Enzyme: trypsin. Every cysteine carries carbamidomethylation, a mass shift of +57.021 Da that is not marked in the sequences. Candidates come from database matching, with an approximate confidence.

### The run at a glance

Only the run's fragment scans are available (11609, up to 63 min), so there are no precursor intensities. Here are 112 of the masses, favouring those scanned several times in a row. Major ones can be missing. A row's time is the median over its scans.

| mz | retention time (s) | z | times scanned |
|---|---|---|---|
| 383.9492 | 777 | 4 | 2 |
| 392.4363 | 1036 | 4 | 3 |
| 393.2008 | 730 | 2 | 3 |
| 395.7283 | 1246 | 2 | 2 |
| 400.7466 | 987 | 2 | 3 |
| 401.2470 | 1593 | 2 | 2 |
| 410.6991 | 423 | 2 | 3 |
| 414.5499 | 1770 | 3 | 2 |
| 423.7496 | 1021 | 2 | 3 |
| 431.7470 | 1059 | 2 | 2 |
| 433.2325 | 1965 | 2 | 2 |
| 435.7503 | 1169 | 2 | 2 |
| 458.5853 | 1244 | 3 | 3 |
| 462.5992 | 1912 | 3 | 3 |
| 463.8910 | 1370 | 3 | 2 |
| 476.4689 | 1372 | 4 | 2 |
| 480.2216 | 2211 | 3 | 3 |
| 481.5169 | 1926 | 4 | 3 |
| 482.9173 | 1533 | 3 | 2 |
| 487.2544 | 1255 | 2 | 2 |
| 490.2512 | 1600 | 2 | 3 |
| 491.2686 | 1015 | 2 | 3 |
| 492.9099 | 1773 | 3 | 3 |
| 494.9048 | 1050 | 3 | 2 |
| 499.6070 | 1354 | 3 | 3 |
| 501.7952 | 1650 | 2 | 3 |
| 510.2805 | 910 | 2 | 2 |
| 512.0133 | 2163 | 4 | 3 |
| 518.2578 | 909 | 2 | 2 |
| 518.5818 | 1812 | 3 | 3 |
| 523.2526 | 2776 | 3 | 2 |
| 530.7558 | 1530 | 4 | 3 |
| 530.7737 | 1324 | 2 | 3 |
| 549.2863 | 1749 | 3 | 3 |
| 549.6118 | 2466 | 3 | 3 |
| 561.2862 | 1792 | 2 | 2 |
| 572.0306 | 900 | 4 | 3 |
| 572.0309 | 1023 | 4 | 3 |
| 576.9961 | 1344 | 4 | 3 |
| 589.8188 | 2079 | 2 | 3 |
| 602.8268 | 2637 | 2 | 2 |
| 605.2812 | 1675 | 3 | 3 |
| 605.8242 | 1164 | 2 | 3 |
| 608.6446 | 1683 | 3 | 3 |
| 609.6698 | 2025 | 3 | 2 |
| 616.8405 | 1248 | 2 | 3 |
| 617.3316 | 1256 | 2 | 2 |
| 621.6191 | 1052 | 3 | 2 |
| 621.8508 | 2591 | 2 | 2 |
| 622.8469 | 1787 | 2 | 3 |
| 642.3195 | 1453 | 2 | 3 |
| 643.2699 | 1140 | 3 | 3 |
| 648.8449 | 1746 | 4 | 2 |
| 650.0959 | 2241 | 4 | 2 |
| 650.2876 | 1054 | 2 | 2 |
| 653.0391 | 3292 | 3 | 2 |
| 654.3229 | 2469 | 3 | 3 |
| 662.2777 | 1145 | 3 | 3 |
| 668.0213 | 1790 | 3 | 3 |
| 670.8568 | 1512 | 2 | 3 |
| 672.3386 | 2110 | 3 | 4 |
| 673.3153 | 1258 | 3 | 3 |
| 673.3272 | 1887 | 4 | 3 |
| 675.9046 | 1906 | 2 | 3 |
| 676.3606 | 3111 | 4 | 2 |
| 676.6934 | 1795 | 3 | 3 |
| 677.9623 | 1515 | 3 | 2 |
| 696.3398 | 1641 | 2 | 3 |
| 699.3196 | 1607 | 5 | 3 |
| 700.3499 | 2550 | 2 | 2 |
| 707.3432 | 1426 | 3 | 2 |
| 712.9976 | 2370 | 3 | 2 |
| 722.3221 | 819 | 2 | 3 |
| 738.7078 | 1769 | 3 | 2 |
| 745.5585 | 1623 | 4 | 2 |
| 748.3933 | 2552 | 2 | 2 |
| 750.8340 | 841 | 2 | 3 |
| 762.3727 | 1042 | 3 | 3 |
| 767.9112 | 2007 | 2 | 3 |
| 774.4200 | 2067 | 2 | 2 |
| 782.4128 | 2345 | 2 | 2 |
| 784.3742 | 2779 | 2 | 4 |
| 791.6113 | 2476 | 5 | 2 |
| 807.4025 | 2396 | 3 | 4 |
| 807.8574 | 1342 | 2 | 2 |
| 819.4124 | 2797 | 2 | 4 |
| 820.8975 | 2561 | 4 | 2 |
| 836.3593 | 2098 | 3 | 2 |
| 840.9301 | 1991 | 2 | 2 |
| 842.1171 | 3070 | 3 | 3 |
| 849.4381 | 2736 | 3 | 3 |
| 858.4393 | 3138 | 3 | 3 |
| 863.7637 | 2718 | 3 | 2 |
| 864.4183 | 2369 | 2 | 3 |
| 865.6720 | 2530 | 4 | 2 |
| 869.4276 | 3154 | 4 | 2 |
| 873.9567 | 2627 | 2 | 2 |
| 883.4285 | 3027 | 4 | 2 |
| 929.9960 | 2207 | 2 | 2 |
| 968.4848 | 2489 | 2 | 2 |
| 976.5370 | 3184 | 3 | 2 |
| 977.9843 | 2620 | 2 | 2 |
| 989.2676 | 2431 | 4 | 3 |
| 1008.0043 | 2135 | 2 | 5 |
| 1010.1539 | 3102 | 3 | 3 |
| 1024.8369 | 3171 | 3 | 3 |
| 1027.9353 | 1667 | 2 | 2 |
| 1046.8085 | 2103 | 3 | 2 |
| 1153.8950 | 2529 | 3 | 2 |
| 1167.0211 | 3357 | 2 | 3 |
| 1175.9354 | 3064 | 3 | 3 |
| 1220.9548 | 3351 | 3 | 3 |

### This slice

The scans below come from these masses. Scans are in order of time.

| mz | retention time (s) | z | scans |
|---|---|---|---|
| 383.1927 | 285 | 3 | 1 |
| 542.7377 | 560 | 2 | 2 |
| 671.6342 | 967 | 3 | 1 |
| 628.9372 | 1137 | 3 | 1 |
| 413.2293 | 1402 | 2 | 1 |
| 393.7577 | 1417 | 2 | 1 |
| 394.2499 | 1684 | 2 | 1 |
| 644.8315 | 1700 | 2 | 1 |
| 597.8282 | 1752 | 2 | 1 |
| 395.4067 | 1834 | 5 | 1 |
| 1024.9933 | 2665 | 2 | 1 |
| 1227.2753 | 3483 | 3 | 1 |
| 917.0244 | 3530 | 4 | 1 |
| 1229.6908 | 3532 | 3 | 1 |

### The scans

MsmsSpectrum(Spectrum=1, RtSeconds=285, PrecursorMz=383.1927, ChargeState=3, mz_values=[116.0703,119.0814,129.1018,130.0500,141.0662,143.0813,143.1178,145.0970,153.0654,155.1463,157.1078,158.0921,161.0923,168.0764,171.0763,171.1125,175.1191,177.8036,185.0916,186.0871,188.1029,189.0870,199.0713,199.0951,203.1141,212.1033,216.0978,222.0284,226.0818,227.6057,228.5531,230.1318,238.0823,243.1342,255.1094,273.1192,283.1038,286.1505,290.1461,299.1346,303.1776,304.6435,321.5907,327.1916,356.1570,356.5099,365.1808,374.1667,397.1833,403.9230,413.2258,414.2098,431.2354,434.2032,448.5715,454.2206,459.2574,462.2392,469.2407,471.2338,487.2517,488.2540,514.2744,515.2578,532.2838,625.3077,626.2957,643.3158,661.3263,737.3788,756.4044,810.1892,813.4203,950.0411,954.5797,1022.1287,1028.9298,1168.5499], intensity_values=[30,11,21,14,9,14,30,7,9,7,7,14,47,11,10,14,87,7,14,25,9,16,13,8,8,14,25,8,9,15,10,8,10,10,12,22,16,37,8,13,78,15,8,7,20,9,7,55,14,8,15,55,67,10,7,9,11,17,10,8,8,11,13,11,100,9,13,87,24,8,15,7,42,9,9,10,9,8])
Labelled peaks: 175.1191 y1, 303.1776 y2, 431.2354 y3, 532.2838 y4, 661.3263 y5, 189.0870 b2, 374.1667 b4, 487.2517 b5, 157.1078 y1-H2O, 158.0921 y1-NH3, 286.1505 y2-NH3, 413.2258 y3-H2O, 414.2098 y3-NH3, 514.2744 y4-H2O, 515.2578 y4-NH3, 643.3158 y5-H2O, 756.4044 y6-H2O, 813.4203 y7-H2O, 171.0763 b2-H2O, 299.1346 b3-H2O, 356.1570 b4-H2O, 469.2407 b5-H2O, 161.0923 a2, 459.2574 a5, 143.1178 int(GL-CO), 171.1125 int(GL), 186.0871 int(QG), 188.1029 int(SQ-CO), 216.0978 int(SQ), 243.1342 int(LE), 255.1094 int(SQG-H2O), 273.1192 int(SQG)
Likeliest peptide: TSQGLETQQR (0.90)

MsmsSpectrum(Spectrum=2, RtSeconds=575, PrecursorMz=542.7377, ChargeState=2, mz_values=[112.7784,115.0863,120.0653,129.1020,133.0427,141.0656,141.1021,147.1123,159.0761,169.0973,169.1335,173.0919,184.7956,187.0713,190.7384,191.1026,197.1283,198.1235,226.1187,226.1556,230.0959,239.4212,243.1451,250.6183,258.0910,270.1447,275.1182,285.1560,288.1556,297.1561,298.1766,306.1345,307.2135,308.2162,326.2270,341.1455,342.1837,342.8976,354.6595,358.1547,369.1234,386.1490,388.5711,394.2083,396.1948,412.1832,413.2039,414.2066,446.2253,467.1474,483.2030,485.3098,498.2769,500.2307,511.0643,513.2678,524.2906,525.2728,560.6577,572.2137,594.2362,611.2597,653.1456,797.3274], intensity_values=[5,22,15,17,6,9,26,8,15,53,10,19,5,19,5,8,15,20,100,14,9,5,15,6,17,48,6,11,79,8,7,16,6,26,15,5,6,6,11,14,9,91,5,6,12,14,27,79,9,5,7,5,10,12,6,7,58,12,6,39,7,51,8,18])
Labelled peaks: -
Likeliest peptide: no peptide assigned

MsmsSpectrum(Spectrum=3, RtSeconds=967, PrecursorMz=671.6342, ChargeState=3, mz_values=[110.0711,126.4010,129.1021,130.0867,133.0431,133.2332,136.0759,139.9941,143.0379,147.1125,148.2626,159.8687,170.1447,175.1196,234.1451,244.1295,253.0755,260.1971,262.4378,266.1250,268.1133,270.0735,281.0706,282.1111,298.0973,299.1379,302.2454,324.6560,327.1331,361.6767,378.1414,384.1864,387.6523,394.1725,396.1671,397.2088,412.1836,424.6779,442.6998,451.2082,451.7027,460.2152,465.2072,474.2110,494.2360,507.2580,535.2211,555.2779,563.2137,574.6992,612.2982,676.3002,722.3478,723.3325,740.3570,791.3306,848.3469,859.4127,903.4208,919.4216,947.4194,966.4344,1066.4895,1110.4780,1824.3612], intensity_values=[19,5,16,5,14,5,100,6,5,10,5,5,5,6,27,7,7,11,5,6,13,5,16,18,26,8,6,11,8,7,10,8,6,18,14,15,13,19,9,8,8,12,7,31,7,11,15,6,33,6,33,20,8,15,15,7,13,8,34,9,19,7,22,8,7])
Labelled peaks: -
Likeliest peptide: no confident match

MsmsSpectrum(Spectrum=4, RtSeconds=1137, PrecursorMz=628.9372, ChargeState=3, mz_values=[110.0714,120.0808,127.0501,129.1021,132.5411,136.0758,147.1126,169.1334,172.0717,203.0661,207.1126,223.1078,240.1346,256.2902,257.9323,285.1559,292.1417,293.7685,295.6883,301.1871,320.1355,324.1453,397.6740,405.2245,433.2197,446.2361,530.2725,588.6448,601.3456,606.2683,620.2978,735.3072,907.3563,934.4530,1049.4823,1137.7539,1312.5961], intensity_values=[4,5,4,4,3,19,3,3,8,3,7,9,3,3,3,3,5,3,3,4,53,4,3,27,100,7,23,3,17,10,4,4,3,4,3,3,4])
Labelled peaks: 147.1126 y1, 446.2361 y5, 606.2683 y6, 735.3072 y7, 907.3563 y9, 172.0717 b2, 285.1559 b3, 129.1021 y1-H2O, 136.0758 Imm-Y
Likeliest peptide: GNIQLSYSDGDECGGGQK (0.90)

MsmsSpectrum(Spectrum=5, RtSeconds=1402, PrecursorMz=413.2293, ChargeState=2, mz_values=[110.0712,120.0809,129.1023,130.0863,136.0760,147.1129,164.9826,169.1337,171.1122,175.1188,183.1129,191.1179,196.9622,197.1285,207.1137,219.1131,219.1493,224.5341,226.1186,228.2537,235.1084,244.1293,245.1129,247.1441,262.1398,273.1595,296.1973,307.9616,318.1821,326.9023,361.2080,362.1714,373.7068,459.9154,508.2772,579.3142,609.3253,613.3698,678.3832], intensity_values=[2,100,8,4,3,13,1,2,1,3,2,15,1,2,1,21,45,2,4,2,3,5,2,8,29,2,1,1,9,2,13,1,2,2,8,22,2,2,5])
Labelled peaks: 147.1129 y1, 262.1398 y2, 579.3142 y5, 678.3832 y6, 247.1441 b2, 129.1023 y1-H2O, 130.0863 y1-NH3, 244.1293 y2-H2O, 245.1129 y2-NH3, 219.1493 a2, 318.1821 int(GFL), 120.0809 Imm-F
Likeliest peptide: FVGFLDK (0.65)

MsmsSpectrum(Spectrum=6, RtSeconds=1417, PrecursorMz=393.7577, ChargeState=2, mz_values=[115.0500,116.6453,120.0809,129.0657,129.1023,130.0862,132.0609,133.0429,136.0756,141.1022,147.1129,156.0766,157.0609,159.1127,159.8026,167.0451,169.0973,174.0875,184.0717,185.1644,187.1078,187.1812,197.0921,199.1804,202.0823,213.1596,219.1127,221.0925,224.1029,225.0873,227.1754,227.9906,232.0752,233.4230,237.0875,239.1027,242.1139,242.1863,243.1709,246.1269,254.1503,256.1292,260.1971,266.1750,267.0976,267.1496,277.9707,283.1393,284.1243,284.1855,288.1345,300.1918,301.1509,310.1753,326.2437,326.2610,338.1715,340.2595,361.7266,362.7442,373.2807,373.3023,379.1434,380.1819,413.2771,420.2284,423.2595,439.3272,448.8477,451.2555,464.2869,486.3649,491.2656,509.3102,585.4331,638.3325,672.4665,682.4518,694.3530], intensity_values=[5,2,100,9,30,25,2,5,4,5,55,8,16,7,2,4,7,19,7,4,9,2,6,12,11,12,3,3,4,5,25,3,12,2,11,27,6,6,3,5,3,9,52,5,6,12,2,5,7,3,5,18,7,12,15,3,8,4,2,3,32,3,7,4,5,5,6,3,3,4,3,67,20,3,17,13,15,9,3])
Labelled peaks: 147.1129 y1, 260.1971 y2, 373.2807 y3, 486.3649 y4, 585.4331 y5, 672.4665 y6, 202.0823 b2, 301.1509 b3, 129.1023 y1-H2O, 130.0862 y1-NH3, 242.1863 y2-H2O, 243.1709 y2-NH3, 184.0717 b2-H2O, 283.1393 b3-H2O, 284.1243 b3-NH3, 509.3102 b5-H2O, 174.0875 a2, 300.1918 int(SVL), 326.2437 int(VLL), 340.2595 int(LLI), 413.2771 int(SVLL), 439.3272 int(VLLI)
Likeliest peptide: NSVLLIK (0.99)

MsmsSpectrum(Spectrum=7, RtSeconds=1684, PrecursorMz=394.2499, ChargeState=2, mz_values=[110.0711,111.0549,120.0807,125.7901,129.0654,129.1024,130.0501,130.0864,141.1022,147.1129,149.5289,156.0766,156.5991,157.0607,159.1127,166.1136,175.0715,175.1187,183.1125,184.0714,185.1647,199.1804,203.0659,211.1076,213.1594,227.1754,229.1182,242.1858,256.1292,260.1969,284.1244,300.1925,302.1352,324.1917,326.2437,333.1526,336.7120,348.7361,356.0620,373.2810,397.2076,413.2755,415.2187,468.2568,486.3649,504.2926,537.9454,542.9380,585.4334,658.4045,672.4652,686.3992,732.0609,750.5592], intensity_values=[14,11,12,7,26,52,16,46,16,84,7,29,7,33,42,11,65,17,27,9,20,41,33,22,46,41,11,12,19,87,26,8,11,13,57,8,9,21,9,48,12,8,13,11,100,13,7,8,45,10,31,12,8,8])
Relative to scan 6, this peptide measures about 0.98 Da heavier. The peaks in common include that scan's y1, y2, y3, y4, y5 and y6. Shifted by that mass: that scan's b2 to 203.0659, b3 to 302.1352.
Labelled peaks: 147.1129 y1, 260.1969 y2, 373.2810 y3, 486.3649 y4, 585.4334 y5, 672.4652 y6, 203.0659 b2, 302.1352 b3, 415.2187 b4, 129.1024 y1-H2O, 130.0864 y1-NH3, 242.1858 y2-H2O, 284.1244 b3-H2O, 397.2076 b4-H2O, 175.0715 a2, 185.1647 int(VL-CO), 199.1804 int(LL-CO), 213.1594 int(VL), 227.1754 int(LL), 300.1925 int(SVL), 326.2437 int(VLL), 413.2755 int(SVLL)
Likeliest peptide: N[Deamidated]SVLLIK (0.99)

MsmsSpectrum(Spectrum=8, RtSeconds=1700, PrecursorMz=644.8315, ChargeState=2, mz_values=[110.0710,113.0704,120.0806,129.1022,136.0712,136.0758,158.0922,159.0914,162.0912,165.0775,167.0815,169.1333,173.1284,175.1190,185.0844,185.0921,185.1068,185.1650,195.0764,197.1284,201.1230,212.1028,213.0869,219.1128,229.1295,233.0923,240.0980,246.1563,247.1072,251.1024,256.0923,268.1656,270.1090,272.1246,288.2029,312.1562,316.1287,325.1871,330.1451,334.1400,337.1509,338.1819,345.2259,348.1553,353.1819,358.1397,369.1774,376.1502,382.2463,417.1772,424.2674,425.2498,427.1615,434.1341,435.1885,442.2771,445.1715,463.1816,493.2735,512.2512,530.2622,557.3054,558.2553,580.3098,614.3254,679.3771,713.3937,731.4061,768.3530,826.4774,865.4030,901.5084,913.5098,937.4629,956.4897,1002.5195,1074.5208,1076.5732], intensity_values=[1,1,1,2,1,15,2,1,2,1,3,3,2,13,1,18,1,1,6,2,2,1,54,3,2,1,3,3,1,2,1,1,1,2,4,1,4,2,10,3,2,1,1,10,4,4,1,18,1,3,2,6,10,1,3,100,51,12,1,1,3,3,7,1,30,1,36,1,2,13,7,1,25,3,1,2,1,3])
Labelled peaks: 175.1190 y1, 246.1563 y2, 345.2259 y3, 442.2771 y4, 557.3054 y5, 614.3254 y6, 713.3937 y7, 826.4774 y8, 913.5098 y9, 1076.5732 y10, 213.0869 b2, 376.1502 b3, 463.1816 b4, 158.0922 y1-NH3, 229.1295 y2-NH3, 424.2674 y4-H2O, 425.2498 y4-NH3, 195.0764 b2-H2O, 358.1397 b3-H2O, 445.1715 b4-H2O, 558.2553 b5-H2O, 185.0921 a2, 348.1553 a3, 435.1885 a4, 169.1333 int(PV-CO), 173.1284 int(SL-CO), 197.1284 int(PV), 201.1230 int(SL), 233.0923 int(YS-H2O), 251.1024 int(YS), 268.1656 int(PVA), 270.1090 int(GDP), 272.1246 int(VGD), 312.1562 int(DPV), 369.1774 int(VGDP), 136.0758 Imm-Y
Likeliest peptide: [Delta:H(2)C(2)]-EGYSLVGDPVAR (0.85)

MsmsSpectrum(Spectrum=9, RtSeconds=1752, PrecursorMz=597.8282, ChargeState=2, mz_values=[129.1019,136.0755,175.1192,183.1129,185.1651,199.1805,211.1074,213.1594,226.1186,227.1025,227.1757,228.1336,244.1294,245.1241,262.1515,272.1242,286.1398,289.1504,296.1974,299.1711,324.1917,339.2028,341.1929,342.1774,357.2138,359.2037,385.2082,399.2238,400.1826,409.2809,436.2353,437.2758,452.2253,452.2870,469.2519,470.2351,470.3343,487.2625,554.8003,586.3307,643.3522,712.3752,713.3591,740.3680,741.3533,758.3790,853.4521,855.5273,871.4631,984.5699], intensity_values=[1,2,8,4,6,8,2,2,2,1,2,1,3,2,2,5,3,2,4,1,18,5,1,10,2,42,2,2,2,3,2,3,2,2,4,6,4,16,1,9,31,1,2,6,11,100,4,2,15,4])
Labelled peaks: 175.1192 y1, 487.2625 y4, 758.3790 y7, 871.4631 y8, 436.2353 y8++, 211.1074 b2, 324.1917 b3, 437.2758 b4, 469.2519 y4-H2O, 470.2351 y4-NH3, 740.3680 y7-H2O, 741.3533 y7-NH3, 853.4521 y8-H2O, 183.1129 a2, 296.1974 a3, 409.2809 a4, 199.1805 int(LL-CO), 227.1757 int(LL), 272.1242 int(PSS), 385.2082 int(LPSS), 400.1826 int(SPNT)
Likeliest peptide: [Acetyl]-APLLPSSPNTR (0.55) / [Acetyl]-APLLPSPSNTR (0.20)
The order of two neighbouring residues is in doubt.

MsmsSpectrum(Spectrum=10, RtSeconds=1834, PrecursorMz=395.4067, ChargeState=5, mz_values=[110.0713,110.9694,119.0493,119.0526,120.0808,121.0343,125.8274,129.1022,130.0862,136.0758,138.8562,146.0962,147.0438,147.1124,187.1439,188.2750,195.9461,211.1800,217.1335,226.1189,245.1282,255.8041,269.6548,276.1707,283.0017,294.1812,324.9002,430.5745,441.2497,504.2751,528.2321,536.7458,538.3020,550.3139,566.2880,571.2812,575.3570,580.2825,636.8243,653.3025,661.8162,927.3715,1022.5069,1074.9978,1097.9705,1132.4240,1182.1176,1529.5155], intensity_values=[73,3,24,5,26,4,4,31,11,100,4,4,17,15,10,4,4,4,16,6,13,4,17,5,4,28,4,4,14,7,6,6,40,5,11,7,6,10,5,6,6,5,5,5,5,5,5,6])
Labelled peaks: 147.1124 y1, 294.1812 y2, 441.2497 y3, 538.3020 y4, 269.6548 y4++, 536.7458 b9++, 661.8162 b11++, 129.1022 y1-H2O, 130.0862 y1-NH3, 276.1707 y2-H2O, 528.2321 b9-NH3++, 653.3025 b11-NH3++, 217.1335 int(PF-CO), 245.1282 int(PF), 110.0713 Imm-H, 120.0808 Imm-F, 136.0758 Imm-Y
Likeliest peptide: YDKNQNAHTIHLPFFK (0.90)

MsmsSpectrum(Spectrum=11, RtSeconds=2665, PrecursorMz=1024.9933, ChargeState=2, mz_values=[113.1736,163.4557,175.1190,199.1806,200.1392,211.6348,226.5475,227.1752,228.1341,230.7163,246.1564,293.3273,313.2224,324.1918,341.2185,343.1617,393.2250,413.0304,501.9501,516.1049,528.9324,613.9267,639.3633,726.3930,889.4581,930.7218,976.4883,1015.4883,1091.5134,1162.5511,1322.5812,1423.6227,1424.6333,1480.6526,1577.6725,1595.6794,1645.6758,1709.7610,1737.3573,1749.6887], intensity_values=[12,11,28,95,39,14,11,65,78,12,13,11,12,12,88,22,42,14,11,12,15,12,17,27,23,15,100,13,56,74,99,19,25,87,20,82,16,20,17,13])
Labelled peaks: 175.1190 y1, 246.1564 y2, 393.2250 y3, 639.3633 y5, 726.3930 y6, 889.4581 y7, 976.4883 y8, 1091.5134 y9, 1162.5511 y10, 1322.5812 y11, 1423.6227 y12, 1480.6526 y13, 1595.6794 y14, 227.1752 b2, 341.2185 b3, 1577.6725 y14-H2O, 324.1918 b3-NH3, 199.1806 a2, 313.2224 a3, 200.1392 int(LN-CO), 228.1341 int(LN), 343.1617 int(NLD), 1424.6333 y12 M+1
Likeliest peptide: LLNLDGTCADSYSFVFAR (0.99)

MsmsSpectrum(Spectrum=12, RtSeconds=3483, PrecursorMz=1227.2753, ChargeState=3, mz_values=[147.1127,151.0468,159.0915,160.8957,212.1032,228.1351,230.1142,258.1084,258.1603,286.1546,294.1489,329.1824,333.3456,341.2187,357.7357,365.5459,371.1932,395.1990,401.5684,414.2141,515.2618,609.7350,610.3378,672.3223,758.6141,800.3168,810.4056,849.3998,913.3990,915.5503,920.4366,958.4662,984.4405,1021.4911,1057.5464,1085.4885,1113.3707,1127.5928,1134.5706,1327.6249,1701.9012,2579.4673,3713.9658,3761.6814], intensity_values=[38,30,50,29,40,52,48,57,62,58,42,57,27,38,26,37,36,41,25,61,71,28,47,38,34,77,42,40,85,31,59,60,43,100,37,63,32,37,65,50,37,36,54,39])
Labelled peaks: 147.1127 y1, 294.1489 y2, 395.1990 y3, 800.3168 y6, 913.3990 y7, 984.4405 y8, 1085.4885 y9, 1327.6249 y11, 286.1546 b2, 414.2141 b3, 515.2618 b4, 958.4662 b8, 1057.5464 b9, 849.3998 y7-CH4SO, 920.4366 y8-CH4SO, 1021.4911 y9-CH4SO, 1134.5706 y10-CH4SO, 610.3378 b5-H2O, 258.1603 a2, 212.1032 int(QT-H2O), 228.1351 int(VQ), 230.1142 int(QT), 258.1084 int(QE), 329.1824 int(VQT), 341.2187 int(LLN), 371.1932 int(IQE), 159.0915 Imm-W
Likeliest peptide: WVQTLSDQVQEELLNTQVIQELTALM[Oxidation]EETM[Oxidation]K (0.90)

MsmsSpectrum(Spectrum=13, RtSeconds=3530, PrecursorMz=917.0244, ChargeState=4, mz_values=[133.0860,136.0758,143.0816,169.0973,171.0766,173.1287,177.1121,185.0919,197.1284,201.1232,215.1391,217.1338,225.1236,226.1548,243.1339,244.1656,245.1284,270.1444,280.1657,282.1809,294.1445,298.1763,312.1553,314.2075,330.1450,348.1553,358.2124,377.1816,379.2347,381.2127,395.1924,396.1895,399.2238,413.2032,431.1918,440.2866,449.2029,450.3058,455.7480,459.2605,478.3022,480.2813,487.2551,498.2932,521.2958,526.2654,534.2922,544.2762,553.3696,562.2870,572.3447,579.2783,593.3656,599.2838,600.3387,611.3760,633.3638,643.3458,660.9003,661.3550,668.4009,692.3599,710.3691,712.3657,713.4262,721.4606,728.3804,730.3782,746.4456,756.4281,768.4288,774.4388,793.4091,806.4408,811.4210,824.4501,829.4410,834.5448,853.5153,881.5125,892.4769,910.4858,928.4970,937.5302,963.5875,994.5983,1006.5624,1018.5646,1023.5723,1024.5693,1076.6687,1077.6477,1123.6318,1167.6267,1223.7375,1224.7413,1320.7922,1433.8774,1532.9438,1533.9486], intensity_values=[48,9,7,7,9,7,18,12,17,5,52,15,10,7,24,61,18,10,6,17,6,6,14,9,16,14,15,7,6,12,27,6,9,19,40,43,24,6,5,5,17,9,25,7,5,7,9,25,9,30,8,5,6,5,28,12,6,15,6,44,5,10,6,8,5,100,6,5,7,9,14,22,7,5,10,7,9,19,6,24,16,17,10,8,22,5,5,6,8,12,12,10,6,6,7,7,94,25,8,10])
Labelled peaks: 244.1656 y2, 440.2866 y4, 553.3696 y5, 721.4606 y7, 834.5448 y8, 963.5875 y9, 1076.6687 y10, 1223.7375 y11, 1320.7922 y12, 660.9003 y12++, 1433.8774 y13, 1532.9438 y14, 243.1339 b2, 728.3804 b7, 928.4970 b9, 226.1548 y2-H2O, 225.1236 b2-H2O, 312.1553 b3-H2O, 413.2032 b4-H2O, 710.3691 b7-H2O, 811.4210 b8-H2O, 910.4858 b9-H2O, 1023.5723 b10-H2O, 1167.6267 b12-H2O, 215.1391 a2, 169.0973 int(PA), 173.1287 int(IS-CO), 185.0919 int(PS), 197.1284 int(VP), 201.1232 int(IS), 217.1338 int(PF-CO), 245.1284 int(PF), 280.1657 int(PSI-H2O), 282.1809 int(LPA), 298.1763 int(PSI), 314.2075 int(ITV), 330.1450 int(PSY-H2O), 348.1553 int(PSY), 358.2124 int(LPF), 379.2347 int(PALP), 399.2238 int(ISTP), 449.2029 int(PSYT), 478.3022 int(PALPV), 487.2551 int(PFLE), 498.2932 int(PSITV), 562.2870 int(PSYTL), 600.3387 int(PFLEL), 611.3760 int(PSITVL), 661.3550 int(PSYTLV), 136.0758 Imm-Y, 1224.7413 y11 M+1, 1533.9486 y14 M+1
Likeliest peptide: EISTPSITVLGSSISVPSYTLVLPFLELPALPVPK (0.90)

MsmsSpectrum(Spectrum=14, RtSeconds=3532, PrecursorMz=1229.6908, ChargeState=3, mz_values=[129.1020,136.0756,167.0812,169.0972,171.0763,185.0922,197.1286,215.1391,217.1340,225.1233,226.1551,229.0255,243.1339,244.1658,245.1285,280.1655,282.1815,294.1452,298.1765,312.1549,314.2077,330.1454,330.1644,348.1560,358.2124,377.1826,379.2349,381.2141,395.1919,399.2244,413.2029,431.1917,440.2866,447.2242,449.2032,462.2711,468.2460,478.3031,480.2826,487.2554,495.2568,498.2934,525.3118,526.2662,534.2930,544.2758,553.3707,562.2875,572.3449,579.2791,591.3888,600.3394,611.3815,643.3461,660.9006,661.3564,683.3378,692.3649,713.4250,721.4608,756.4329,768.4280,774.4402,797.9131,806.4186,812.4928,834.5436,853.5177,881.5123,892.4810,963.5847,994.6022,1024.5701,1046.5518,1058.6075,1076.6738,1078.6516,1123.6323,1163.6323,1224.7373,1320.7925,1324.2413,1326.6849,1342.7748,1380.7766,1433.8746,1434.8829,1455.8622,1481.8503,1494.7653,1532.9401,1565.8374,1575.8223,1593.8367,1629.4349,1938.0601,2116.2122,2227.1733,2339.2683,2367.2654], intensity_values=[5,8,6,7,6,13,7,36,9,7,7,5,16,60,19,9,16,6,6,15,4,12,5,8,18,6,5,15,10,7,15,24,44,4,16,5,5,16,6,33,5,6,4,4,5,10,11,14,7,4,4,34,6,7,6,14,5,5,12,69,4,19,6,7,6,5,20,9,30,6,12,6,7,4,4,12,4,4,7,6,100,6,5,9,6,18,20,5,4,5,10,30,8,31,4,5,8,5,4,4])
Labelled peaks: -
Likeliest peptide: unidentified

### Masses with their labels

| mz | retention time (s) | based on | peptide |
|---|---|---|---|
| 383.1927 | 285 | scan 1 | TSQGLETQQR |
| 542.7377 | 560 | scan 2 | no label |
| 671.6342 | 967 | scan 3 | no label |
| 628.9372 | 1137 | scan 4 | GNIQLSYSDGDECGGGQK |
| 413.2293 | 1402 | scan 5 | FVGFLDK (uncertain) |
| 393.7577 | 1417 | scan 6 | NSVLLIK |
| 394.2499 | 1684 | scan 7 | N[Deamidated]SVLLIK |
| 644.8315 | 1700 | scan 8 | [Delta:H(2)C(2)]-EGYSLVGDPVAR |
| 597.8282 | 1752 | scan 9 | [Acetyl]-APLLPSSPNTR (uncertain) |
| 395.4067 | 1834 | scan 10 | YDKNQNAHTIHLPFFK |
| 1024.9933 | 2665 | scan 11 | LLNLDGTCADSYSFVFAR |
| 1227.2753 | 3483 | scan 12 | WVQTLSDQVQEELLNTQVIQELTALM[Oxidation]EETM[Oxidation]K |
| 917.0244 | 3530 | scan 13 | EISTPSITVLGSSISVPSYTLVLPFLELPALPVPK |
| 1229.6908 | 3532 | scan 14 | no label |